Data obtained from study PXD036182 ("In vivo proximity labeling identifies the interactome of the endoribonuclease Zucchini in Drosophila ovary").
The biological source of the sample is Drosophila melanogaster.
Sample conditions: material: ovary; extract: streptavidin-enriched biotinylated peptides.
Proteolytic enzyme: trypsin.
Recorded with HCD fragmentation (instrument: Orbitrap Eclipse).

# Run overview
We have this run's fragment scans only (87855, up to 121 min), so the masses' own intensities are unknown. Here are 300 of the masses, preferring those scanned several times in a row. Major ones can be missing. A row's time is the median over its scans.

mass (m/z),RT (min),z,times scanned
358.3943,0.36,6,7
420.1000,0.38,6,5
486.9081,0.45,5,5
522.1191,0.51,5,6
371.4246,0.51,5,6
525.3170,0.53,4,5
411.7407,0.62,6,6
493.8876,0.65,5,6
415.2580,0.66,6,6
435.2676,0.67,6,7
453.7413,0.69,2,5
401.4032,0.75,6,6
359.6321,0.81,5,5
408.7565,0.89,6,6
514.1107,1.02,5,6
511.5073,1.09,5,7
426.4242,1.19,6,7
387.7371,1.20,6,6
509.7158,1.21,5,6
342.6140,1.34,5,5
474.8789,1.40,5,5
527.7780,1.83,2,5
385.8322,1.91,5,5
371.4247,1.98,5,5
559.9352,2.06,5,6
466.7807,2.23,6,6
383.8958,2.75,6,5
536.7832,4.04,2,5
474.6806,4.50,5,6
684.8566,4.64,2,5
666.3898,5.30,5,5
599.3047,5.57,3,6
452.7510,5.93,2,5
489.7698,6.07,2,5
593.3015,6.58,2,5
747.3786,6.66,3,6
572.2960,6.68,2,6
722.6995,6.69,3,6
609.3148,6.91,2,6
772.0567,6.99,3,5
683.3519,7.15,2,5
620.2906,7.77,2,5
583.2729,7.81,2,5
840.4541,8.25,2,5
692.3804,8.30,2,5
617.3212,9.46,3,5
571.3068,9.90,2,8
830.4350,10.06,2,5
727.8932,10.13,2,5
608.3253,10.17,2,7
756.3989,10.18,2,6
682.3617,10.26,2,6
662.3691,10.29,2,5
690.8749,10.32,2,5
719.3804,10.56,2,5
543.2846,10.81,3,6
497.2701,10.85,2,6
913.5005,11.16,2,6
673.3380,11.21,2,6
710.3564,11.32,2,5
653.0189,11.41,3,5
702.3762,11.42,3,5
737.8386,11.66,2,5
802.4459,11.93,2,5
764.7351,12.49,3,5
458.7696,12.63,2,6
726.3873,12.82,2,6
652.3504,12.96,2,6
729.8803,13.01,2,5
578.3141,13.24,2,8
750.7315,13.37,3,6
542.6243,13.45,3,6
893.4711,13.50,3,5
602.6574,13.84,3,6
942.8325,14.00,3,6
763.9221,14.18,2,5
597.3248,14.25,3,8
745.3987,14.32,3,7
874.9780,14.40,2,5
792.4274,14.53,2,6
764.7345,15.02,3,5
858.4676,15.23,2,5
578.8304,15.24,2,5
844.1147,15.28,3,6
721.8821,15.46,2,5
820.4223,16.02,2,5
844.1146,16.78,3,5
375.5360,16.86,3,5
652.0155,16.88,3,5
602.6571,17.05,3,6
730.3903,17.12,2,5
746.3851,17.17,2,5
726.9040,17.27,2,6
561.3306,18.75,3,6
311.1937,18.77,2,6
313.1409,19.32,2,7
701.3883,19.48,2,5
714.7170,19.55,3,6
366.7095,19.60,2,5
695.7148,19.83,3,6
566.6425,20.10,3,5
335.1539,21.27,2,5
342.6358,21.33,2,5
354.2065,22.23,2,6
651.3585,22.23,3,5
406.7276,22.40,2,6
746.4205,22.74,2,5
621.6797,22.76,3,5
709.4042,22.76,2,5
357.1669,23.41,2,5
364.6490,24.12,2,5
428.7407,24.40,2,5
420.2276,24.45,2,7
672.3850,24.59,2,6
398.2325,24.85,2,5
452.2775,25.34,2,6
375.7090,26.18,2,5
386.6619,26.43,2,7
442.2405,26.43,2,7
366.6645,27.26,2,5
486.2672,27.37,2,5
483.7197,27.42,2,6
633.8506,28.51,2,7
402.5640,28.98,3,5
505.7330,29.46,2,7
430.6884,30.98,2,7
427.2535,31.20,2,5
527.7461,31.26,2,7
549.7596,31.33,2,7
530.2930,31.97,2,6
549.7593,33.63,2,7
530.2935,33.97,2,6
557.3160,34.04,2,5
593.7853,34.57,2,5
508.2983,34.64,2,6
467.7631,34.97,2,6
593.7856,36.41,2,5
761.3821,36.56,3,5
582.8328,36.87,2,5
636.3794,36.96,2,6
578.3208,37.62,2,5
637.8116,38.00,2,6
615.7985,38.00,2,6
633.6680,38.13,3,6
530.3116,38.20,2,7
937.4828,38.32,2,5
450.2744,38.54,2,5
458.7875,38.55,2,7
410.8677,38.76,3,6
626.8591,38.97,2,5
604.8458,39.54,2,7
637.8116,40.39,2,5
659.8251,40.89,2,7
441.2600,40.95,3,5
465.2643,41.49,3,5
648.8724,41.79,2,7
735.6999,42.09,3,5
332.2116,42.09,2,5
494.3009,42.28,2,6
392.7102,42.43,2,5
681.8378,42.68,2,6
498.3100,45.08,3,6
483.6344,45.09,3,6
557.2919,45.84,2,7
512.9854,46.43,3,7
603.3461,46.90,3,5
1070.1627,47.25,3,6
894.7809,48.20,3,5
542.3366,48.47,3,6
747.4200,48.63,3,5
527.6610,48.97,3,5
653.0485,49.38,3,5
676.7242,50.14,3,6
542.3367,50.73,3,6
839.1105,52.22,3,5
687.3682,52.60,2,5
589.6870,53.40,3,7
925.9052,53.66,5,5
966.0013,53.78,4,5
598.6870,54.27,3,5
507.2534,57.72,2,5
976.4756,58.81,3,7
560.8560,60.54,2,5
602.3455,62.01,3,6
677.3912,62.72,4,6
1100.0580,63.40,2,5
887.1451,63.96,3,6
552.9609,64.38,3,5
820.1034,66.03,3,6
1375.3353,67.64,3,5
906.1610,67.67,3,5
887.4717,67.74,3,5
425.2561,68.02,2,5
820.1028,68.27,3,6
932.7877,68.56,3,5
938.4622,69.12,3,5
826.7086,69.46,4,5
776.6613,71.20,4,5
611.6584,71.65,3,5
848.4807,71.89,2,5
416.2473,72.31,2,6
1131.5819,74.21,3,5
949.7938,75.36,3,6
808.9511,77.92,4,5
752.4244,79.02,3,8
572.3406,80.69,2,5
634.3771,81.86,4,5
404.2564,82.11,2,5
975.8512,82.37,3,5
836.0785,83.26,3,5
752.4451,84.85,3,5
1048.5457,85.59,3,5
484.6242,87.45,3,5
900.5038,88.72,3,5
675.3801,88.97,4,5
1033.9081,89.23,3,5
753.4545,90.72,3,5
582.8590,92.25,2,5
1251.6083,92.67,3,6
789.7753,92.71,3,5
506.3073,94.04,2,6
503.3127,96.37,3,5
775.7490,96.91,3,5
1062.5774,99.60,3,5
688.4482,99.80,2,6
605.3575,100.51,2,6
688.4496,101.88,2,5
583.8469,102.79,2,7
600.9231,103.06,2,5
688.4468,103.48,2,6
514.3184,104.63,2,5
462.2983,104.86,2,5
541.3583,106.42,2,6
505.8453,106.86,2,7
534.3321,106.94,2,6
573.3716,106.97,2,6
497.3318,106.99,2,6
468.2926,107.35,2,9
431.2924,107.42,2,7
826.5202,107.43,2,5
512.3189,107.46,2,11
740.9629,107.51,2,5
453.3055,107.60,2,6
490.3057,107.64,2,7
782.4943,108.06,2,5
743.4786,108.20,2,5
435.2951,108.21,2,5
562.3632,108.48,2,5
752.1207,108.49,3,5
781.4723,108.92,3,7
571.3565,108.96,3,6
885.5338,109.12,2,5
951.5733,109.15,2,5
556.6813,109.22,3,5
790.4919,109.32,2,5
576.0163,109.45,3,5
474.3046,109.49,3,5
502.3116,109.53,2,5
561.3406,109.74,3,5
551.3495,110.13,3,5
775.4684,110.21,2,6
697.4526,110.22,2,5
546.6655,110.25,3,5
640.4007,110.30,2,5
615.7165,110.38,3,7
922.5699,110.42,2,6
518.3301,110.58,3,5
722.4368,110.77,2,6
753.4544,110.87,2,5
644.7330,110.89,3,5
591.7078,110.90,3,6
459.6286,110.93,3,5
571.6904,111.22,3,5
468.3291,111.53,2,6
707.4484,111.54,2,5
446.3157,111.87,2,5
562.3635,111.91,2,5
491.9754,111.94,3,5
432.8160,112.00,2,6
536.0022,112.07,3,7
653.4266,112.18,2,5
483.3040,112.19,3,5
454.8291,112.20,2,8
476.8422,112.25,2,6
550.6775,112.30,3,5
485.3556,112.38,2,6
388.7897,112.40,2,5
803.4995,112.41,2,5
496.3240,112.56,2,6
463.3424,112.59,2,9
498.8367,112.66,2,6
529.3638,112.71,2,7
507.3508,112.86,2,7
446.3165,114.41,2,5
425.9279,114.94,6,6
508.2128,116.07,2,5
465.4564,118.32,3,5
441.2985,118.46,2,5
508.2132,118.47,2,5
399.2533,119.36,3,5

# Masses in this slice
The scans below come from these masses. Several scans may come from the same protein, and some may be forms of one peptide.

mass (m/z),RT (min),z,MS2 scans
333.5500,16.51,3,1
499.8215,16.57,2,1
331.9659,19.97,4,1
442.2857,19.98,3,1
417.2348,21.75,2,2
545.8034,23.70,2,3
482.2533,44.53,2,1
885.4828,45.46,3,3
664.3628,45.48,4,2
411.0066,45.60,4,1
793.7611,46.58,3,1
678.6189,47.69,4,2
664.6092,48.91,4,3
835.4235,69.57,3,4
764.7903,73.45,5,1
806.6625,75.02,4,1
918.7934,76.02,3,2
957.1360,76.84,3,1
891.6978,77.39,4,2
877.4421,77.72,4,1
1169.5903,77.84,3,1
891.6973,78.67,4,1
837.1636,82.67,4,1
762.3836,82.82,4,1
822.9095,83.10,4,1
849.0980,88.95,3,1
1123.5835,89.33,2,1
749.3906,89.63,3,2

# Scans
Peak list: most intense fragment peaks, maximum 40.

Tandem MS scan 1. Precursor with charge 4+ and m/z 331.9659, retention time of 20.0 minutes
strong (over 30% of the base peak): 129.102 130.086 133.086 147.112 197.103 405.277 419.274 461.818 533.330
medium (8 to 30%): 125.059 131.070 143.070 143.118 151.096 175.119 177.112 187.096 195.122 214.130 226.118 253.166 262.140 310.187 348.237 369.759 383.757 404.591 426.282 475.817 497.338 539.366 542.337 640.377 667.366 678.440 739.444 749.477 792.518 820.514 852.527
Ranking:
1) IGRLVLRAAIDK (0.90)
Source protein: Glyceraldehyde-3-phosphate dehydrogenase 2 (Gapdh2, P07487) (or a close relative)
Fragment ions:
y1 +K	147.112
y2 +D	262.140
y11^3+	404.591
b5	539.366
b9^2+	475.817
y1-H2O	129.102
y1-NH3	130.086
b3-NH3	310.187
a2	143.118

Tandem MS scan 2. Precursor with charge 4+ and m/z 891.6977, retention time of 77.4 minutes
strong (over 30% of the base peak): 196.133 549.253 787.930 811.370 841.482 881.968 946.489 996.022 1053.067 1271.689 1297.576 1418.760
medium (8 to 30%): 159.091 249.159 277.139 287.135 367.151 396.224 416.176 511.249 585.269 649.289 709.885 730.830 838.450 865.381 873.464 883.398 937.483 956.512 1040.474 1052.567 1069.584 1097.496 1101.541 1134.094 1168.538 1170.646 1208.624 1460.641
Ranking:
1) DPANINWASAGAEYIVESTGVFTTIDKASTH(cam)LK (0.35)
2) DPANINWASAGAEYIVESTGVFTTIDK(cam)ASTHLK (0.25)
3) PDANINWASAGAEYIVESTGVFTTIDK(cam)ASTHLK (0.05)
Source protein: Glyceraldehyde-3-phosphate dehydrogenase 2 (Gapdh2, P07487), if the peptide is right
Fragment ions for the first candidate:
y7	841.482
y8 +D	956.512
y10 +TI	1170.646
y11 +T	1271.689
y12 +F	1418.760
y12^2+	709.885
y14^2+ +GV	787.930
y15^2+ +T	838.450
y16^2+ +S	881.968
y17^2+ +E	946.489
y18^2+ +V	996.022
y19^2+ +I	1052.567
y20^2+ +Y	1134.094
b5	511.249
b7 +NW	811.370
b10 +ASA	1040.474
b11 +G	1097.496
b12 +A	1168.538
b13 +E	1297.576
b14 +Y	1460.641
y17-H2O^2+	937.483
b8-NH3	865.381
int ASAG	287.135
int PANI	396.224
immonium W	159.091
y19^2+ M+1	1053.067

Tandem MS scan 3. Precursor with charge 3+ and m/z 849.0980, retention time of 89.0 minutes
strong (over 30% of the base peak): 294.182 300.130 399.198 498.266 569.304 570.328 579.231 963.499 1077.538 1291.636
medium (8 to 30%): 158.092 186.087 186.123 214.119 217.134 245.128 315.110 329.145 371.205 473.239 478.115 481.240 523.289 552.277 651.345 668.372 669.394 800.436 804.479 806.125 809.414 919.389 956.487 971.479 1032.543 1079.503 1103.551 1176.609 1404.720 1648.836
Ranking:
1) (cam)-GANVVAVNDPFIDVNYMVYLFK (0.75)
Source protein: Glyceraldehyde-3-phosphate dehydrogenase 2 (Gapdh2, P07487), if the peptide is right
Fragment ions:
y2 +FK	294.182
y4 +YL	570.328
y5 +V	669.394
y6 +M	800.436
y7 +Y	963.499
y8 +N	1077.538
y9 +V	1176.609
y10 +D	1291.636
y11 +I	1404.720
y13 +PF	1648.836
b2 +(cam)-GA	186.087
b3 +N	300.130
b4 +V	399.198
b5 +V	498.266
b6 +A	569.304
b7 +V	668.372
b5-NH3	481.240
b6-NH3	552.277
b7-NH3	651.345
a2	158.092
a4	371.205
int NV-CO	186.123
int NV	214.119
int PF-CO	217.134
int PF	245.128
int VND	329.145
int DPFI	473.239
int VYLF	523.289

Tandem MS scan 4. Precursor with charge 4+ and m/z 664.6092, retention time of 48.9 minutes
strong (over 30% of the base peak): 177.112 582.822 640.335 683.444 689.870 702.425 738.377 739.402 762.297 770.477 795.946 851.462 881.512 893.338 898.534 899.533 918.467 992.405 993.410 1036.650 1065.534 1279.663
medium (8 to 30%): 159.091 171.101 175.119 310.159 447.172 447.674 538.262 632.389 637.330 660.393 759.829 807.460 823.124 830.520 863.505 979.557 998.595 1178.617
Ranking:
1) FKGTVAAEGGFLVVN(deam)GQKITVFSER (0.98)
Source protein: Glyceraldehyde-3-phosphate dehydrogenase 2 (Gapdh2, P07487) (or a close relative)
Fragment ions:
y1 +R	175.119
y4 +FSE	538.262
y5 +V	637.330
y6 +T	738.377
y7 +I	851.462
y8 +K	979.557
y10^2+ +GQ	582.822
y11 +N(deam)	1279.663
y11^2+	640.335
y12^2+ +V	689.870
y13^2+ +V	739.402
y14^2+ +L	795.946
b10	918.467
b11 +F	1065.534
b12 +L	1178.617

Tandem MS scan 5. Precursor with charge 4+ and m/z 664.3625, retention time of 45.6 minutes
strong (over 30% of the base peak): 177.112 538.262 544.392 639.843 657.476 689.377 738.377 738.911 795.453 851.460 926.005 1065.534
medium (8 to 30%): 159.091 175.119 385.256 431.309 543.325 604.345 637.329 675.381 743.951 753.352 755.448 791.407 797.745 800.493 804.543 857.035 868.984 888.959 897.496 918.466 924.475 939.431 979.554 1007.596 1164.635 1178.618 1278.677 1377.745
Against scan 4, the neutral mass is about 0.99 Da lighter. The peaks in common include that scan's b11, b12, y1, y4, y5, y6, y7 and y8. Shifted by that mass, divided by the ion's charge: that scan's y11 to 1278.677, y11^2+ to 639.843, y12^2+ to 689.377, y13^2+ to 738.911, y14^2+ to 795.453.
Ranking:
1) FKGTVAAEGGFLVVNGQKITVFSER (0.99)
Source protein: Glyceraldehyde-3-phosphate dehydrogenase 2 (Gapdh2, P07487) (or a close relative)
Fragment ions:
y1 +R	175.119
y4 +FSE	538.262
y5 +V	637.329
y6 +T	738.377
y7 +I	851.460
y8 +K	979.554
y10 +GQ	1164.635
y11 +N	1278.677
y11^2+	639.843
y12 +V	1377.745
y12^2+	689.377
y13^2+ +V	738.911
y14^2+ +L	795.453
y15^2+ +F	868.984
y16^2+ +G	897.496
y17^2+ +G	926.005
b6	604.345
b7 +A	675.381
b10 +EGG	918.466
b11 +F	1065.534
b12 +L	1178.618

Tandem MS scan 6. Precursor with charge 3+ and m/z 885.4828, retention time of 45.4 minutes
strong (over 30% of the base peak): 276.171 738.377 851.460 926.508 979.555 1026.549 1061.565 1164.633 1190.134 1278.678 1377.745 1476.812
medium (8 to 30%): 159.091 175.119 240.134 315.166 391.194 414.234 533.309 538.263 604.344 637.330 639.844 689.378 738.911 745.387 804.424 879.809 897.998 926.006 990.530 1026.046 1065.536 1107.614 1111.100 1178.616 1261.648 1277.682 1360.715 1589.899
The same neutral mass as scan 5, in a different charge state and at about the same time. The peaks in common include scan 5's y8, y10, y11, y11^2+, y12, y12^2+, y13^2+ and y17^2+.
Ranking:
1) FKGTVAAEGGFLVVNGQKITVFSER (0.99)
Source protein: Glyceraldehyde-3-phosphate dehydrogenase 2 (Gapdh2, P07487) (or a close relative)
Fragment ions:
y1 +R	175.119
y3 +SE	391.194
y4 +F	538.263
y5 +V	637.330
y6 +T	738.377
y7 +I	851.460
y8 +K	979.555
y9 +Q	1107.614
y10 +G	1164.633
y11 +N	1278.678
y11^2+	639.844
y12 +V	1377.745
y12^2+	689.378
y13 +V	1476.812
y13^2+	738.911
y14 +L	1589.899
y17^2+ +GGF	926.006
y18^2+ +E	990.530
y19^2+ +A	1026.046
y20^2+ +A	1061.565
y21^2+ +V	1111.100
y23^2+ +GT	1190.134
b2 +FK	276.171
b5 +GTV	533.309
b6 +A	604.344
b8 +AE	804.424
b11 +GGF	1065.536
b12 +L	1178.616
b13 +V	1277.682
y11-NH3	1261.648
y12-NH3	1360.715
p-NH3^3+	879.809
y17^2+ M+1	926.508
y19^2+ M+1	1026.549

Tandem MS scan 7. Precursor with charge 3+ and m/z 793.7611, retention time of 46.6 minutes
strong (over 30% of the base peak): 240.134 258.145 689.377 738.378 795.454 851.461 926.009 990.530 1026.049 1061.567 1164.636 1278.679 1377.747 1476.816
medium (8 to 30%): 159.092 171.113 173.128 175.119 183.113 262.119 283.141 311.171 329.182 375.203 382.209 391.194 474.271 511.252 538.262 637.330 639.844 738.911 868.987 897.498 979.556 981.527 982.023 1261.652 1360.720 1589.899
Compared with scan 5, this peptide measures about 275.16 Da lighter. The peaks in common include that scan's y11^2+, y12, y12^2+, y13^2+, y14^2+, y15^2+, y16^2+ and y17^2+. Moved by the same mass: scan 5's b6 to 329.182 (b4 here).
Ranking:
1) GTVAAEGGFLVVNGQKITVFSER (0.99)
Source protein: Glyceraldehyde-3-phosphate dehydrogenase 2 (Gapdh2, P07487) (or a close relative)
Fragment ions:
y1 +R	175.119
y3 +SE	391.194
y4 +F	538.262
y5 +V	637.330
y6 +T	738.378
y7 +I	851.461
y8 +K	979.556
y10 +GQ	1164.636
y11 +N	1278.679
y11^2+	639.844
y12 +V	1377.747
y12^2+	689.377
y13 +V	1476.816
y13^2+	738.911
y14 +L	1589.899
y14^2+	795.454
y15^2+ +F	868.987
y16^2+ +G	897.498
y17^2+ +G	926.009
y18^2+ +E	990.530
y19^2+ +A	1026.049
y20^2+ +A	1061.567
b3 +GTV	258.145
b4 +A	329.182
y11-NH3	1261.652
y12-NH3	1360.720
y18-H2O^2+	981.527
y18-NH3^2+	982.023
b3-H2O	240.134
b4-H2O	311.171
b5-H2O	382.209
b6-H2O	511.252
int VA	171.113
int GGF	262.119
int GGFL	375.203

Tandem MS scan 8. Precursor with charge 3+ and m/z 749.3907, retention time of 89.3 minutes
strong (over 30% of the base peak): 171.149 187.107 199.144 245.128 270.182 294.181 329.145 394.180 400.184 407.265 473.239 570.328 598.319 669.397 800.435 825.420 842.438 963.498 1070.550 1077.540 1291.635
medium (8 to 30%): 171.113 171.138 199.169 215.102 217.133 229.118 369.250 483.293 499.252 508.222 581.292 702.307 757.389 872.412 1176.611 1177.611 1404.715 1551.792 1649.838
Ranking:
1) VVAVNDPFIDVNYMVYLFK (0.99)
Source protein: Glyceraldehyde-3-phosphate dehydrogenase 2 (Gapdh2, P07487) (or a close relative)
Fragment ions:
y2 +FK	294.181
y3 +L	407.265
y4 +Y	570.328
y5 +V	669.397
y6 +M	800.435
y7 +Y	963.498
y8 +N	1077.540
y9 +V	1176.611
y10 +D	1291.635
y11 +I	1404.715
y12 +F	1551.792
b2 +VV	199.144
b3 +A	270.182
b4 +V	369.250
b5 +N	483.293
b6 +D	598.319
b8 +PF	842.438
b10 +ID	1070.550
b6-NH3	581.292
b8-NH3	825.420
a2	171.149
int VA	171.113
int DV-CO	187.107
int DV	215.102
int PF-CO	217.133
int ID	229.118
int PF	245.128
int VND	329.145
int YMV	394.180
int AVND	400.184
int DPFI	473.239
int VNYM	508.222
y9 M+1	1177.611

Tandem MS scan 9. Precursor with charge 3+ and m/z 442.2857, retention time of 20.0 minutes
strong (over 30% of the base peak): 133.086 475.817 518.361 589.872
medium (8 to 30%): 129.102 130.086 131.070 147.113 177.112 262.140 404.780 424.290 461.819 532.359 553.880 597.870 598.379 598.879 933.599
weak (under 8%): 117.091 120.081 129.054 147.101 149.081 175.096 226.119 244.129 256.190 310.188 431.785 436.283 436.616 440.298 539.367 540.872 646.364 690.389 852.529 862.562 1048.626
Same neutral mass as scan 1, in a different charge state and at about the same time. Recurring here: that scan's b5, b9^2+, y1 and y2.
Ranking:
1) IGRLVLRAAIDK (0.99)
Source protein: Glyceraldehyde-3-phosphate dehydrogenase 2 (Gapdh2, P07487) (or a close relative)
Fragment ions:
y1 +K	147.113
y2 +D	262.140
b4	440.298
b5 +V	539.367
b7^2+ +LR	404.780
b9^2+ +AA	475.817
b10^2+ +I	532.359
b11^2+ +D	589.872
y1-H2O	129.102
y1-NH3	130.086
y2-H2O	244.129
y11-NH3^2+	597.870
b3-NH3	310.188
b8-NH3	862.562
b8-NH3^2+	431.785
b9-NH3	933.599
p-H2O^3+	436.283
p-H2O^3+ M+1	436.616

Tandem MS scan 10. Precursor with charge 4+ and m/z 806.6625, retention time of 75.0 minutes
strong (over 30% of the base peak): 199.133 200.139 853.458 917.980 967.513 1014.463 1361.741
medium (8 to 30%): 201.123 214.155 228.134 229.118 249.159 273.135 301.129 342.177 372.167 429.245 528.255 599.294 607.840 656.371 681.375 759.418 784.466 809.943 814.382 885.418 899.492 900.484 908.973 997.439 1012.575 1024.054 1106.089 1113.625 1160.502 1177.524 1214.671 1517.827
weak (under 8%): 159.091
Ranking:
1) NINWASAGAEYIVESTGVFTTIDKASTHLK (0.99)
Source protein: Glyceraldehyde-3-phosphate dehydrogenase 2 (Gapdh2, P07487)
Fragment ions:
y3^2+ +HLK	199.133
y6 +AST	656.371
y7 +K	784.466
y8 +D	899.492
y9 +I	1012.575
y10 +T	1113.625
y11 +T	1214.671
y11^2+	607.840
y12 +F	1361.741
y12^2+	681.375
y14 +GV	1517.827
y14^2+	759.418
y15^2+ +T	809.943
y16^2+ +S	853.458
y17^2+ +E	917.980
y18^2+ +V	967.513
y19^2+ +I	1024.054
b2 +NI	228.134
b3 +N	342.177
b4 +W	528.255
b5 +A	599.294
b8 +SAG	814.382
b9 +A	885.418
b10 +E	1014.463
b11 +Y	1177.524
y17-H2O^2+	908.973
b10-NH3	997.439
b11-NH3	1160.502
a2	200.139
int VE-CO	201.123
int VE	229.118
int NW-CO	273.135
int NW	301.129
int NWA	372.167
immonium W	159.091

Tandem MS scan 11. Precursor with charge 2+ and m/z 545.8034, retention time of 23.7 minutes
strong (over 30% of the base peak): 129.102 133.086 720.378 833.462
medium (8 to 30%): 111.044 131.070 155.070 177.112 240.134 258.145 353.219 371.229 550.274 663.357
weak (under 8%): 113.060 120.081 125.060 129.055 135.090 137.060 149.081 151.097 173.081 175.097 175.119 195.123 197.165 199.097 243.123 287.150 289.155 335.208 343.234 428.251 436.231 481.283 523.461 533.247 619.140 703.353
Ranking:
1) (ac)-SKIGINGFGR (0.95)
Source protein: Glyceraldehyde-3-phosphate dehydrogenase 2 (Gapdh2, P07487) (or a close relative)
Fragment ions:
y1 +R	175.119
y4 +GFG	436.231
y5 +N	550.274
y6 +I	663.357
y7 +G	720.378
y8 +I	833.462
y9^2+ +K	481.283
b2 +(ac)-SK	258.145
b3 +I	371.229
b4 +G	428.251
y5-NH3	533.247
y7-NH3	703.353
b2-H2O	240.134
b3-H2O	353.219
a3	343.234
immonium F	120.081

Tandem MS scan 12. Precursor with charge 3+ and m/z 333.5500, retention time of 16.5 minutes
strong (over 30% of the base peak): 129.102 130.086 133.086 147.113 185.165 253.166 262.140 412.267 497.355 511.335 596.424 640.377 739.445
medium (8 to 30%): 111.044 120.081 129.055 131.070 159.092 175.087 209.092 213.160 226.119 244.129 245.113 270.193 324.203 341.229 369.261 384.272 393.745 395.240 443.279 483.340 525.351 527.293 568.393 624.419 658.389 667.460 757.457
Against scan 1, the neutral mass is about 326.21 Da lighter. Recurring here: that scan's y1 and y2. Moved by the same mass: that scan's b5 to 213.160 (b2 here).
Ranking:
1) LVLRAAIDK (0.99)
Source protein: Glyceraldehyde-3-phosphate dehydrogenase 2 (Gapdh2, P07487) (or a close relative)
Fragment ions:
y1 +K	147.113
y2 +D	262.140
y7^2+	393.745
y8^2+ +V	443.279
b2 +LV	213.160
b6	624.419
y1-H2O	129.102
y1-NH3	130.086
y2-H2O	244.129
y2-NH3	245.113
a2	185.165
a6	596.424
int LRA	341.229
int VLR	369.261
int LRAA	412.267

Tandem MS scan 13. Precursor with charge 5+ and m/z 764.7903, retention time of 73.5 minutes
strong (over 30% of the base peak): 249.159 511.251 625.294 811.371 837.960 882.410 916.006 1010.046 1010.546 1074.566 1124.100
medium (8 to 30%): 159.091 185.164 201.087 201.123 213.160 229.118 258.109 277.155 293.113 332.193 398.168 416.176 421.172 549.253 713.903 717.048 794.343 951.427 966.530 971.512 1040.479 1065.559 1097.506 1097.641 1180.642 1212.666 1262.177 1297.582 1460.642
Ranking:
1) DPANINWASAGAEYIVESTGVFTTIDKASTHLKGGAK (0.90)
2) PDANINWASAGAEYIVESTGVFTTIDKASTHLKGGAK (0.05)
Source protein: Glyceraldehyde-3-phosphate dehydrogenase 2 (Gapdh2, P07487)
Fragment ions for the first candidate:
y4	332.193
y11	1097.641
y12 +D	1212.666
y14^2+ +TI	713.903
y16^2+ +FT	837.960
y18^2+ +GV	916.006
y19^2+ +T	966.530
y20^2+ +S	1010.046
y21^2+ +E	1074.566
y22^2+ +V	1124.100
y23^2+ +I	1180.642
y24^2+ +Y	1262.177
b4	398.168
b5 +I	511.251
b6 +N	625.294
b7 +W	811.371
b8 +A	882.410
b10 +SA	1040.479
b11 +G	1097.506
b13 +AE	1297.582
b14 +Y	1460.642
y2-NH3	201.123
y21-H2O^2+	1065.559
b7-NH3	794.343
b9-H2O	951.427
int IV-CO	185.164
int AE	201.087
int IV	213.160
int VE	229.118
int YI-CO	249.159
int GAE	258.109
int YI	277.155
int EY	293.113
int GAEY	421.172
immonium W	159.091
y20^2+ M+1	1010.546

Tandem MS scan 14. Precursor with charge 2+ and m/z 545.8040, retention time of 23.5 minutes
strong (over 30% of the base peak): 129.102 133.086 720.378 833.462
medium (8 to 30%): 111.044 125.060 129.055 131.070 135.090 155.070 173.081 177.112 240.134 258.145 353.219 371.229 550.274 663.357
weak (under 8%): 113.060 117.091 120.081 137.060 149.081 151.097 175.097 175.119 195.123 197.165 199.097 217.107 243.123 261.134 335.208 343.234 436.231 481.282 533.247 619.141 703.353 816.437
Same precursor as scan 11 and at about the same time. The peaks in common include scan 11's b3, y1, y4, y5, y6, y7, y8 and y9^2+.
Ranking:
1) (ac)-SKIGINGFGR (0.98)
Source protein: Glyceraldehyde-3-phosphate dehydrogenase 2 (Gapdh2, P07487) (or a close relative)
Fragment ions:
y1 +R	175.119
y4 +GFG	436.231
y5 +N	550.274
y6 +I	663.357
y7 +G	720.378
y8 +I	833.462
y9^2+ +K	481.282
b2 +(ac)-SK	258.145
b3 +I	371.229
y5-NH3	533.247
y7-NH3	703.353
y8-NH3	816.437
b2-H2O	240.134
b3-H2O	353.219
a3	343.234
immonium F	120.081

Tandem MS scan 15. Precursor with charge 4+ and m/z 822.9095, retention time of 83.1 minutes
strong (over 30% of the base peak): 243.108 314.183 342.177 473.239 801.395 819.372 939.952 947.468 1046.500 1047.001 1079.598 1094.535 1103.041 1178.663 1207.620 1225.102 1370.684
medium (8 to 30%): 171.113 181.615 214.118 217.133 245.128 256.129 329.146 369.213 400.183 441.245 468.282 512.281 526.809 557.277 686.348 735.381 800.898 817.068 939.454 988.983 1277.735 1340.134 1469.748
Ranking:
1) GANVVAVNDPFIDVNYMVYLFKFDSTHGR (0.99)
Source protein: Glyceraldehyde-3-phosphate dehydrogenase 2 (Gapdh2, P07487)
Fragment ions:
y5	557.277
y7 +FD	819.372
y8 +K	947.468
y9 +F	1094.535
y10 +L	1207.620
y11 +Y	1370.684
y12 +V	1469.748
y12^2+	735.381
y13^2+ +M	800.898
y15^2+ +NY	939.454
y16^2+ +V	988.983
y17^2+ +D	1046.500
y18^2+ +I	1103.041
y20^2+ +PF	1225.102
y20^3+	817.068
b3 +GAN	243.108
b4 +V	342.177
b5 +V	441.245
b6 +A	512.281
a4	314.183
int VA	171.113
int NV	214.118
int PF-CO	217.133
int PF	245.128
int VND	329.146
int AVND	400.183
int DPFI	473.239
int PFIDVN	686.348
y13^2+ M+1	801.395
y15^2+ M+1	939.952
y17^2+ M+1	1047.001

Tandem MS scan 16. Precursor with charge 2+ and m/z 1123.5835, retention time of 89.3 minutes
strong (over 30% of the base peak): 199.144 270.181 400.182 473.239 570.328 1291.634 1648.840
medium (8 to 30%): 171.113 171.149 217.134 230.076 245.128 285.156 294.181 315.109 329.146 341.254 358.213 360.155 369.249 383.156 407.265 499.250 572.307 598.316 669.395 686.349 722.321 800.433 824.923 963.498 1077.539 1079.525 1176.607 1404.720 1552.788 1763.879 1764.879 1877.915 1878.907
The same neutral mass as scan 8, at another charge and at about the same time. Recurring here: scan 8's y4, y5, y6, y7, y8, y9, y10 and y11.
Ranking:
1) VVAVNDPFIDVNYMVYLFK (0.99)
Source protein: Glyceraldehyde-3-phosphate dehydrogenase 2 (Gapdh2, P07487) (or a close relative)
Fragment ions:
y2 +FK	294.181
y3 +L	407.265
y4 +Y	570.328
y5 +V	669.395
y6 +M	800.433
y7 +Y	963.498
y8 +N	1077.539
y9 +V	1176.607
y10 +D	1291.634
y11 +I	1404.720
y13 +PF	1648.840
y13^2+	824.923
y14 +D	1763.879
y15 +N	1877.915
b2 +VV	199.144
b3 +A	270.181
b4 +V	369.249
b6 +ND	598.316
a2	171.149
a4	341.254
int VA	171.113
int PF-CO	217.134
int ND	230.076
int PF	245.128
int AVN	285.156
int VND	329.146
int PFI	358.213
int DPF	360.155
int AVND	400.182
int DPFI	473.239
int PFIDV	572.307
int PFIDVN	686.349
y14 M+1	1764.879
y15 M+1	1878.907

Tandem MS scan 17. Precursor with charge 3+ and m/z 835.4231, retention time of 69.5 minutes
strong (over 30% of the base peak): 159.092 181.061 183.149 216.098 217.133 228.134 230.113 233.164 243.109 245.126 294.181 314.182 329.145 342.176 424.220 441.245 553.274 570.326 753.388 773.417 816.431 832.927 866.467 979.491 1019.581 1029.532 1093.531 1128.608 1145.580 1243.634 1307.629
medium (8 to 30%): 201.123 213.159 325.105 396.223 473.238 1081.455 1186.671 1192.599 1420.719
Compared with scan 15, this peptide measures about 784.36 Da lighter. Recurring here: scan 15's b3, b4 and b5. Shifted by that mass, divided by the ion's charge: scan 15's y20^2+ to 832.927 (y13^2+ here).
Ranking:
1) GANVVAVNDPFIDVNYM(ox)VYLFK (0.99)
Source protein: Glyceraldehyde-3-phosphate dehydrogenase 2 (Gapdh2, P07487)
Fragment ions:
y2 +FK	294.181
y4 +YL	570.326
y6 +M(ox)V	816.431
y7 +Y	979.491
y8 +N	1093.531
y9 +V	1192.599
y10 +D	1307.629
y11 +I	1420.719
y13^2+ +PF	832.927
b3 +GAN	243.109
b4 +V	342.176
b5 +V	441.245
y8-CH4SO	1029.532
y9-CH4SO	1128.608
y10-CH4SO	1243.634
b5-NH3	424.220
a4	314.182
int VND	329.145
int DPFI	473.238

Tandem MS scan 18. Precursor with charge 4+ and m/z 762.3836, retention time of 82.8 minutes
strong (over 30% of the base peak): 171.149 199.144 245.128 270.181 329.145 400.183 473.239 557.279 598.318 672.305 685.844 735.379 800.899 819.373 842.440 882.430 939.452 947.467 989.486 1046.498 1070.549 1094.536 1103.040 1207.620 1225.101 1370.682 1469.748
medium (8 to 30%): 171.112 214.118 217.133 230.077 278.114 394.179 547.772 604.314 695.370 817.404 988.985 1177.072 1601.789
Against scan 15, this peptide measures about 242.10 Da lighter. Shared peaks include scan 15's y12, y12^2+, y13^2+, y15^2+, y16^2+, y17^2+, y18^2+ and y20^2+. Shifted by that mass: that scan's b5 to 199.144 (b2 here), b6 to 270.181 (b3 here).
Ranking:
1) VVAVNDPFIDVNYMVYLFKFDSTHGR (0.99)
Source protein: Glyceraldehyde-3-phosphate dehydrogenase 2 (Gapdh2, P07487) (or a close relative)
Fragment ions:
y5	557.279
y6 +D	672.305
y7 +F	819.373
y8 +K	947.467
y9 +F	1094.536
y9^2+	547.772
y10 +L	1207.620
y10^2+	604.314
y11 +Y	1370.682
y11^2+	685.844
y12 +V	1469.748
y12^2+	735.379
y13^2+ +M	800.899
y14^2+ +Y	882.430
y15^2+ +N	939.452
y16^2+ +V	988.985
y17^2+ +D	1046.498
y18^2+ +I	1103.040
y20^2+ +PF	1225.101
b2 +VV	199.144
b3 +A	270.181
b6 +VND	598.318
b7 +P	695.370
b8 +F	842.440
b10 +ID	1070.549
a2	171.149
int VA	171.112
int VN	214.118
int PF-CO	217.133
int ND	230.077
int PF	245.128
int NY	278.114
int VND	329.145
int YMV	394.179
int AVND	400.183
int DPFI	473.239
y16^2+ M+1	989.486

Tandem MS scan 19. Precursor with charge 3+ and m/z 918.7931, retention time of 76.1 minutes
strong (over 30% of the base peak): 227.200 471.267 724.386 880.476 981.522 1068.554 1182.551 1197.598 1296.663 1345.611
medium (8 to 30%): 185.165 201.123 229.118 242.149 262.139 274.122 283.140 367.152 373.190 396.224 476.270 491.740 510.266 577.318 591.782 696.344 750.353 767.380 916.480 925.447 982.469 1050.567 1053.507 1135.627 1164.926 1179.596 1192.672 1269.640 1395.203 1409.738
Ranking:
1) PANINWASAGAEYIVESTGVFTTIDK (0.99)
Source protein: Glyceraldehyde-3-phosphate dehydrogenase 2 (Gapdh2, P07487)
Fragment ions:
y2 +DK	262.139
y4 +TI	476.270
y5 +T	577.318
y6 +F	724.386
y8 +GV	880.476
y9 +T	981.522
y10 +S	1068.554
y11 +E	1197.598
y12 +V	1296.663
y13 +I	1409.738
b3 +PAN	283.140
b4 +I	396.224
b5 +N	510.266
b6 +W	696.344
b7 +A	767.380
b9 +SA	925.447
b10 +G	982.469
b11 +A	1053.507
b12 +E	1182.551
b13 +Y	1345.611
y11-H2O	1179.596
b7-NH3	750.353
int VE-CO	201.123
int VE	229.118

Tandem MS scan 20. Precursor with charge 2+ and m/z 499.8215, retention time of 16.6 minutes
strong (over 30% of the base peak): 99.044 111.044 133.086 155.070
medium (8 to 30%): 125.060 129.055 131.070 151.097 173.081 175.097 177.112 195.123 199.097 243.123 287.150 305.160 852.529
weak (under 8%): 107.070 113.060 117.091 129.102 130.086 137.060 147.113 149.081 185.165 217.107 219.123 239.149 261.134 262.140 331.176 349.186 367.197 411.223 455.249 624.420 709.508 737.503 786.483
Same neutral mass as scan 12, in a different charge state and at about the same time. Shared peaks include that scan's b6, y1 and y2.
Ranking:
1) LVLRAAIDK (0.90)
Source protein: Glyceraldehyde-3-phosphate dehydrogenase 2 (Gapdh2, P07487) (or a close relative)
Fragment ions:
y1 +K	147.113
y2 +D	262.140
y7	786.483
b6	624.420
b7 +I	737.503
b8 +D	852.529
y1-H2O	129.102
y1-NH3	130.086
a2	185.165
a7	709.508

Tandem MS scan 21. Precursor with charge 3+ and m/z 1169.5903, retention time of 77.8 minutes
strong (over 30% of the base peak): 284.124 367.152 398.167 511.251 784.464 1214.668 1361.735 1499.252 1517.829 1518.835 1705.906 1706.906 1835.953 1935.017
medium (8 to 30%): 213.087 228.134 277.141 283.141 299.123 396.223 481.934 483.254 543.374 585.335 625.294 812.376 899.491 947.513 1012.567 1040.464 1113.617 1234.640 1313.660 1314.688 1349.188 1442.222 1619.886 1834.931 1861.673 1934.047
Relative to scan 10, this peptide measures about 283.13 Da heavier. The peaks in common include scan 10's y7, y8, y9, y10, y11, y12 and y14. Shifted by that mass: that scan's b2 to 511.251 (b5 here), b3 to 625.294 (b6 here).
Ranking:
1) DPANINWASAGAEYIVESTGVFTTIDKASTHLK (0.99)
Source protein: Glyceraldehyde-3-phosphate dehydrogenase 2 (Gapdh2, P07487)
Fragment ions:
y5	585.335
y7 +KA	784.464
y8 +D	899.491
y9 +I	1012.567
y10 +T	1113.617
y11 +T	1214.668
y12 +F	1361.735
y14 +GV	1517.829
y16 +ST	1705.906
y17 +E	1834.931
y18 +V	1934.047
b2 +DP	213.087
b3 +A	284.124
b4 +N	398.167
b5 +I	511.251
b6 +N	625.294
b10	1040.464
a5	483.254
int NI	228.134
int PAN	283.141
int PANI	396.223
y14 M+1	1518.835
y16 M+1	1706.906

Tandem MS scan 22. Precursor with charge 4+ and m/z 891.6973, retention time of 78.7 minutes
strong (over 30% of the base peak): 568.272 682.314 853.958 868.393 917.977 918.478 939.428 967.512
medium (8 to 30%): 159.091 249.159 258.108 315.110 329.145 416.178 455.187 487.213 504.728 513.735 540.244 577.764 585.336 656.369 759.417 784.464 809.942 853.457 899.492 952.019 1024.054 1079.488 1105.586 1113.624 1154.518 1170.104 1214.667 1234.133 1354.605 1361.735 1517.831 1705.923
Against scan 21, this peptide measures about 57.01 Da heavier. Shared peaks include scan 21's y5, y7, y8, y10, y11, y12 and y14. Shifted by that mass: that scan's b4 to 455.187, b5 to 568.272, b6 to 682.314.
Ranking:
1) (cam)-DPANINWASAGAEYIVESTGVFTTIDKASTHLK (0.75)
Source protein: Glyceraldehyde-3-phosphate dehydrogenase 2 (Gapdh2, P07487), if the peptide is right
Fragment ions:
y5	585.336
y6 +A	656.369
y7 +K	784.464
y8 +D	899.492
y10 +TI	1113.624
y11 +T	1214.667
y12 +F	1361.735
y14 +GV	1517.831
y14^2+	759.417
y15^2+ +T	809.942
y16^2+ +S	853.457
y17^2+ +E	917.977
y18^2+ +V	967.512
y19^2+ +I	1024.054
y20^2+ +Y	1105.586
y21^2+ +E	1170.104
y23^2+ +GA	1234.133
b4	455.187
b5 +I	568.272
b6 +N	682.314
b7 +W	868.393
b8 +A	939.428
b11 +SAG	1154.518
b13 +AE	1354.605
b10-H2O	1079.488
int GAE	258.108
int AGAE	329.145
immonium W	159.091
y16^2+ M+1	853.958
y17^2+ M+1	918.478

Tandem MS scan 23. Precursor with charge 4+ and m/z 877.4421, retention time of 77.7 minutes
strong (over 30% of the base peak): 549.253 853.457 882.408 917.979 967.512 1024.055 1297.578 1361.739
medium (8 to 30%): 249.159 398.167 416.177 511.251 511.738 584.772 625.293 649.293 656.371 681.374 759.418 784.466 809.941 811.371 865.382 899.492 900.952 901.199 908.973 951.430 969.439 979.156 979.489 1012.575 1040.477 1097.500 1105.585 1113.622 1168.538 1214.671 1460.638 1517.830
Same neutral mass as scan 21, at another charge and at about the same time. Recurring here: scan 21's b10, y7, y8, y9, y10, y11, y12 and y14.
Ranking:
1) DPANINWASAGAEYIVESTGVFTTIDKASTHLK (0.60)
2) PDANINWASAGAEYIVESTGVFTTIDKASTHLK (0.35)
Source protein: Glyceraldehyde-3-phosphate dehydrogenase 2 (Gapdh2, P07487), if the peptide is right
Fragment ions for the first candidate:
y6	656.371
y7 +K	784.466
y8 +D	899.492
y9 +I	1012.575
y10 +T	1113.622
y11 +T	1214.671
y12 +F	1361.739
y12^2+	681.374
y14 +GV	1517.830
y14^2+	759.418
y15^2+ +T	809.941
y16^2+ +S	853.457
y17^2+ +E	917.979
y18^2+ +V	967.512
y19^2+ +I	1024.055
y20^2+ +Y	1105.585
b4	398.167
b5 +I	511.251
b6 +N	625.293
b7 +W	811.371
b8 +A	882.408
b9 +S	969.439
b10 +A	1040.477
b11 +G	1097.500
b12 +A	1168.538
b13 +E	1297.578
b14 +Y	1460.638
y17-H2O^2+	908.973
b8-NH3	865.382
b9-H2O	951.430

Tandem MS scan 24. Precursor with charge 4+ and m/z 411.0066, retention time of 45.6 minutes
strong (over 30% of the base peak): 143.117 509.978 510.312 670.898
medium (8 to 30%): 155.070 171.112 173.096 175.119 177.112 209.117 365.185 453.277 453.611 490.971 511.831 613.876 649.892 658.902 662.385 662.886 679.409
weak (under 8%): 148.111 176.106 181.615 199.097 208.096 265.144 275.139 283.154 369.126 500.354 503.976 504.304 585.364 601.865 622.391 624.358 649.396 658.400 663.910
Ranking:
1) IGINGFGRIGRLVLR (0.90)
Source protein: Glyceraldehyde-3-phosphate dehydrogenase 2 (Gapdh2, P07487) (or a close relative)
Fragment ions:
y1 +R	175.119
y4 +LVL	500.354
y11^2+	622.391
y12^2+ +N	679.409
y12^3+	453.277
y13^3+ +I	490.971
y14^3+ +G	509.978
b2 +IG	171.112
y9-NH3^2+	511.831
y10-NH3^2+	585.364
y11-NH3^2+	613.876
y12-NH3^2+	670.898
a2	143.117
y12^3+ M+1	453.611
y14^3+ M+1	510.312

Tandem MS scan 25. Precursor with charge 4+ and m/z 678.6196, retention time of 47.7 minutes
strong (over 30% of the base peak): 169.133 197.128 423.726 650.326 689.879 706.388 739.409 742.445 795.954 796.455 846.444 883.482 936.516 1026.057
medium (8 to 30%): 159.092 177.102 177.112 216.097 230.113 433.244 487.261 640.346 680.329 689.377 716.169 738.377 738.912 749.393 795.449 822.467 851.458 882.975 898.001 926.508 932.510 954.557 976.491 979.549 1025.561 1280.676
Ranking:
1) FK(cam)GTVAAEGGFLVVNGQKITVFSER (0.15)
2) (cam)-FKGTVAAEGGFLVVNGQKITVFSER (0.15)
Source protein: Glyceraldehyde-3-phosphate dehydrogenase 2 (Gapdh2, P07487) (or a close relative), if the peptide is right
Fragment ions for the first candidate:
y6	738.377
y7 +I	851.458
y8 +K	979.549
y12^2+	689.377
y13^2+ +V	738.912
y14^2+ +L	795.449
y19^2+	1026.057
b24^3+	846.444
y14^2+ M+1	795.954
y14^2+ M+2	796.455

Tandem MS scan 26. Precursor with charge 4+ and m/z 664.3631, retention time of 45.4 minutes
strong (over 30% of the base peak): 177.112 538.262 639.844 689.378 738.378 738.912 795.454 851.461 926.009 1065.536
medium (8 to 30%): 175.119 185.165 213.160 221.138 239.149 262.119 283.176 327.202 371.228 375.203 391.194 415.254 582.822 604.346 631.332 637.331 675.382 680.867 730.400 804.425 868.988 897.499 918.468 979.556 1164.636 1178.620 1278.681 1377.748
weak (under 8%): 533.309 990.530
Same precursor as scan 5 and at about the same time. The peaks in common include that scan's y11^2+, y12, y12^2+, y13^2+, y14^2+, y15^2+, y16^2+ and y17^2+.
Ranking:
1) FKGTVAAEGGFLVVNGQKITVFSER (0.99)
Source protein: Glyceraldehyde-3-phosphate dehydrogenase 2 (Gapdh2, P07487) (or a close relative)
Fragment ions:
y1 +R	175.119
y3 +SE	391.194
y4 +F	538.262
y5 +V	637.331
y6 +T	738.378
y7 +I	851.461
y8 +K	979.556
y10 +GQ	1164.636
y10^2+	582.822
y11 +N	1278.681
y11^2+	639.844
y12 +V	1377.748
y12^2+	689.378
y13^2+ +V	738.912
y14^2+ +L	795.454
y15^2+ +F	868.988
y16^2+ +G	897.499
y17^2+ +G	926.009
y18^2+ +E	990.530
b5	533.309
b6 +A	604.346
b7 +A	675.382
b8 +E	804.425
b10 +GG	918.468
b11 +F	1065.536
b12 +L	1178.620
y11-NH3^2+	631.332
y12-NH3^2+	680.867
y13-NH3^2+	730.400
int LV-CO	185.165
int LV	213.160
int GGF	262.119
int GGFL	375.203

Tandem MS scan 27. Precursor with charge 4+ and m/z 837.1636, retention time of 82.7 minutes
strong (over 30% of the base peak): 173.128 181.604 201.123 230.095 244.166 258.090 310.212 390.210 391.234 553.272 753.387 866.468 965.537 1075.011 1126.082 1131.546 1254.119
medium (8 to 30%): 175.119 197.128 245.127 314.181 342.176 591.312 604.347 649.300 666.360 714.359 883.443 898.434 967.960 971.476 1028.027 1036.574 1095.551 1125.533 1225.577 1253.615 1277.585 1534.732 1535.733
Ranking:
1) GANVVAVNDPFIDVNYMVYLFKFDSTH(cam)GR (0.20)
2) GANVVAVNDPFIDVNYMVYLFK(cam)FDSTHGR (0.15)
Source protein: Glyceraldehyde-3-phosphate dehydrogenase 2 (Gapdh2, P07487), if the peptide is right
Fragment ions for the first candidate:
y1 +R	175.119
y11^2+	714.359
y13^3+ +MV	553.272
y15^2+ +NY	967.960
y17^2+ +DV	1075.011
y18^2+ +I	1131.546
y20^2+ +PF	1253.615
b4	342.176
a4	314.181
y20^2+ M+1	1254.119

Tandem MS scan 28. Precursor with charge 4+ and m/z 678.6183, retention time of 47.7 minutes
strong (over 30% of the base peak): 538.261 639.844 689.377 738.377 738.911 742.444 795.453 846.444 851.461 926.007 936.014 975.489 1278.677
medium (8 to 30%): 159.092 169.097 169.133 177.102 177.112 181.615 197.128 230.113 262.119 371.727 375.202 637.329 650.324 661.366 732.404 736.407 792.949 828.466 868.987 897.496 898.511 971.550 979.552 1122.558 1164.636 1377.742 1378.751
Ranking:
1) FK(cam)GTVAAEGGFLVVNGQKITVFSER (0.45)
2) (cam)-FKGTVAAEGGFLVVNGQKITVFSER (0.10)
Source protein: Glyceraldehyde-3-phosphate dehydrogenase 2 (Gapdh2, P07487) (or a close relative), if the peptide is right
Fragment ions for the first candidate:
y4	538.261
y5 +V	637.329
y6 +T	738.377
y7 +I	851.461
y8 +K	979.552
y10 +GQ	1164.636
y11 +N	1278.677
y11^2+	639.844
y12 +V	1377.742
y12^2+	689.377
y13^2+ +V	738.911
y14^2+ +L	795.453
y15^2+ +F	868.987
y16^2+ +G	897.496
y17^2+ +G	926.007
b6	661.366
b7 +A	732.404
b10 +EGG	975.489
b11 +F	1122.558
b24^3+	846.444
int GGF	262.119
int GGFL	375.202
y12 M+1	1378.751

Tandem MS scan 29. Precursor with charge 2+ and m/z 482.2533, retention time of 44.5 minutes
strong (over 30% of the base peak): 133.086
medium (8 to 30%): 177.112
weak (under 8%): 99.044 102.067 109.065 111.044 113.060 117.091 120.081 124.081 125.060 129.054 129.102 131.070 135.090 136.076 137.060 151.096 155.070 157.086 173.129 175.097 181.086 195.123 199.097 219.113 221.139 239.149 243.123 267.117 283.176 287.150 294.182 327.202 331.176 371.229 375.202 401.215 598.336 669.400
Ranking:
1) YMVYLFK (0.30)
Source protein: Glyceraldehyde-3-phosphate dehydrogenase 2 (Gapdh2, P07487) (or a close relative), if the peptide is right
Fragment ions:
y2 +FK	294.182
y5 +VYL	669.400
y1-H2O	129.102
a2	267.117
immonium F	120.081
immonium Y	136.076

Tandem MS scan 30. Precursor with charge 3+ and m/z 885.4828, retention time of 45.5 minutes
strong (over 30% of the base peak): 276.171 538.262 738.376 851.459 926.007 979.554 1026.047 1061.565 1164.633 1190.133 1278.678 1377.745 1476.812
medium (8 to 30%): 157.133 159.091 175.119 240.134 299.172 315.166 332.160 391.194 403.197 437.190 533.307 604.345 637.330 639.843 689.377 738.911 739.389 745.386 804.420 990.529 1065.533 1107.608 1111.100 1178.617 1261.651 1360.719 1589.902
The same precursor as scan 6 and at about the same time. The peaks in common include scan 6's y13^2+, y14, y17^2+, y18^2+, y19^2+, y20^2+, y21^2+ and y23^2+.
Ranking:
1) FKGTVAAEGGFLVVNGQKITVFSER (0.99)
Source protein: Glyceraldehyde-3-phosphate dehydrogenase 2 (Gapdh2, P07487) (or a close relative)
Fragment ions:
y1 +R	175.119
y3 +SE	391.194
y4 +F	538.262
y5 +V	637.330
y6 +T	738.376
y7 +I	851.459
y8 +K	979.554
y9 +Q	1107.608
y10 +G	1164.633
y11 +N	1278.678
y11^2+	639.843
y12 +V	1377.745
y12^2+	689.377
y13 +V	1476.812
y13^2+	738.911
y14 +L	1589.902
y17^2+ +GGF	926.007
y18^2+ +E	990.529
y19^2+ +A	1026.047
y20^2+ +A	1061.565
y21^2+ +V	1111.100
y23^2+ +GT	1190.133
b2 +FK	276.171
b5 +GTV	533.307
b6 +A	604.345
b8 +AE	804.420
b11 +GGF	1065.533
b12 +L	1178.617
y11-NH3	1261.651
y12-NH3	1360.719

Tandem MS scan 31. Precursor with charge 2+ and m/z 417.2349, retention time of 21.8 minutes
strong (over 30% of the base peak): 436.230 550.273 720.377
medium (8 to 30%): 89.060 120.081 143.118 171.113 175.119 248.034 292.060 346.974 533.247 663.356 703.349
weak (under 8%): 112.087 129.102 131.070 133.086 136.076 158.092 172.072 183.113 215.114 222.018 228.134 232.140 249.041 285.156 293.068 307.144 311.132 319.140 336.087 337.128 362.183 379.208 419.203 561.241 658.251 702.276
Relative to scan 11, the neutral mass is about 257.14 Da lighter. The peaks in common include scan 11's y1, y4, y5, y6 and y7. Moved by the same mass: scan 11's b4 to 171.113 (b2 here).
Ranking:
1) IGINGFGR (0.99)
Source protein: Glyceraldehyde-3-phosphate dehydrogenase 2 (Gapdh2, P07487) (or a close relative)
Fragment ions:
y1 +R	175.119
y2 +G	232.140
y3 +F	379.208
y4 +G	436.230
y5 +N	550.273
y6 +I	663.356
y7 +G	720.377
b2 +IG	171.113
y1-NH3	158.092
y2-NH3	215.114
y3-NH3	362.183
y4-NH3	419.203
y5-NH3	533.247
y7-NH3	703.349
a2	143.118
int NG	172.072
int IN	228.134
int GIN	285.156
int NGF	319.140
immonium R-NH3	112.087
immonium F	120.081

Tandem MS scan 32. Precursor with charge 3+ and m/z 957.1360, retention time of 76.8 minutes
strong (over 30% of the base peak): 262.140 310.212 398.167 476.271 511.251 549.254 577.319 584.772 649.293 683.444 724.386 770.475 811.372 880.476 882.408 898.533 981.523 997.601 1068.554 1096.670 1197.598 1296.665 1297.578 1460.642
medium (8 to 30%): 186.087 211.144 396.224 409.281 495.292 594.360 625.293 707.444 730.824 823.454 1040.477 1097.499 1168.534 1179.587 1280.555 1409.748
Compared with scan 19, this peptide measures about 115.03 Da heavier. Shared peaks include that scan's y5, y6, y8, y9, y10, y11, y12 and y13. Shifted by that mass: that scan's b3 to 398.167 (b4 here), b4 to 511.251 (b5 here), b5 to 625.293 (b6 here), b6 to 811.372 (b7 here), b7 to 882.408 (b8 here).
Ranking:
1) DPANINWASAGAEYIVESTGVFTTIDK (0.95)
2) PDANINWASAGAEYIVESTGVFTTIDK (0.05)
Source protein: Glyceraldehyde-3-phosphate dehydrogenase 2 (Gapdh2, P07487)
Fragment ions for the first candidate:
y2 +DK	262.140
y4 +TI	476.271
y5 +T	577.319
y6 +F	724.386
y7 +V	823.454
y8 +G	880.476
y9 +T	981.523
y10 +S	1068.554
y11 +E	1197.598
y12 +V	1296.665
y13 +I	1409.748
b4	398.167
b5 +I	511.251
b6 +N	625.293
b7 +W	811.372
b8 +A	882.408
b10 +SA	1040.477
b11 +G	1097.499
b12 +A	1168.534
b13 +E	1297.578
b14 +Y	1460.642
y11-H2O	1179.587
b13-NH3	1280.555
int AN	186.087
int PANI	396.224

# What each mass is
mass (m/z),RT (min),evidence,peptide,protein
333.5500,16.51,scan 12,LVLRAAIDK,Gapdh2 (or a close relative)
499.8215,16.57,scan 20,LVLRAAIDK,Gapdh2 (or a close relative)
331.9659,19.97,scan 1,IGRLVLRAAIDK,Gapdh2 (or a close relative)
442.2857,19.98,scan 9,IGRLVLRAAIDK,Gapdh2 (or a close relative)
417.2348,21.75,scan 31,IGINGFGR,Gapdh2 (or a close relative)
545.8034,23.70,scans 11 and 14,(ac)-SKIGINGFGR,Gapdh2 (or a close relative)
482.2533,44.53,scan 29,YMVYLFK (only a guess),"Gapdh2 (or a close relative), if the peptide is right"
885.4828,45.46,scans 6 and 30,FKGTVAAEGGFLVVNGQKITVFSER,Gapdh2 (or a close relative)
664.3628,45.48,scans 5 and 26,FKGTVAAEGGFLVVNGQKITVFSER,Gapdh2 (or a close relative)
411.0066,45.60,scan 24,IGINGFGRIGRLVLR,Gapdh2 (or a close relative)
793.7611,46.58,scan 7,GTVAAEGGFLVVNGQKITVFSER,Gapdh2 (or a close relative)
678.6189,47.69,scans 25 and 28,FK(cam)GTVAAEGGFLVVNGQKITVFSER (only a guess),"Gapdh2 (or a close relative), if the peptide is right"
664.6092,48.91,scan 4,FKGTVAAEGGFLVVN(deam)GQKITVFSER,Gapdh2 (or a close relative)
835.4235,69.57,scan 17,GANVVAVNDPFIDVNYM(ox)VYLFK,Gapdh2
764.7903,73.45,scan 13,DPANINWASAGAEYIVESTGVFTTIDKASTHLKGGAK,Gapdh2
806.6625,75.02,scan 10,NINWASAGAEYIVESTGVFTTIDKASTHLK,Gapdh2
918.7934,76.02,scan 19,PANINWASAGAEYIVESTGVFTTIDK,Gapdh2
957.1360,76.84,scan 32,DPANINWASAGAEYIVESTGVFTTIDK,Gapdh2
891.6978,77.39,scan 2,DPANINWASAGAEYIVESTGVFTTIDKASTH(cam)LK (only a guess),"Gapdh2, if the peptide is right"
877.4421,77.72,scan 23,DPANINWASAGAEYIVESTGVFTTIDKASTHLK (uncertain),"Gapdh2, if the peptide is right"
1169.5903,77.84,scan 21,DPANINWASAGAEYIVESTGVFTTIDKASTHLK,Gapdh2
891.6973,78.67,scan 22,(cam)-DPANINWASAGAEYIVESTGVFTTIDKASTHLK (uncertain),"Gapdh2, if the peptide is right"
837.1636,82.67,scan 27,GANVVAVNDPFIDVNYMVYLFKFDSTH(cam)GR (only a guess),"Gapdh2, if the peptide is right"
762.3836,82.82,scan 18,VVAVNDPFIDVNYMVYLFKFDSTHGR,Gapdh2 (or a close relative)
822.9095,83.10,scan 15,GANVVAVNDPFIDVNYMVYLFKFDSTHGR,Gapdh2
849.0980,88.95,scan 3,(cam)-GANVVAVNDPFIDVNYMVYLFK (uncertain),"Gapdh2, if the peptide is right"
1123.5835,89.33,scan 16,VVAVNDPFIDVNYMVYLFK,Gapdh2 (or a close relative)
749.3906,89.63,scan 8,VVAVNDPFIDVNYMVYLFK,Gapdh2 (or a close relative)

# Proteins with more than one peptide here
- Scans 1, 4, 5, 6, 7, 8, 9, 10, 11, 12, 13, 14, 15, 16, 17, 18, 19, 20, 21, 24, 26, 30, 31 and 32: 16 peptides of Glyceraldehyde-3-phosphate dehydrogenase 2 (Gapdh2, P07487). These scans cover residues 2-114 of its 332 residues. 9 of the peptides could also come from a close relative. Scans 2, 3, 22, 23, 25, 27, 28 and 29 may belong here too.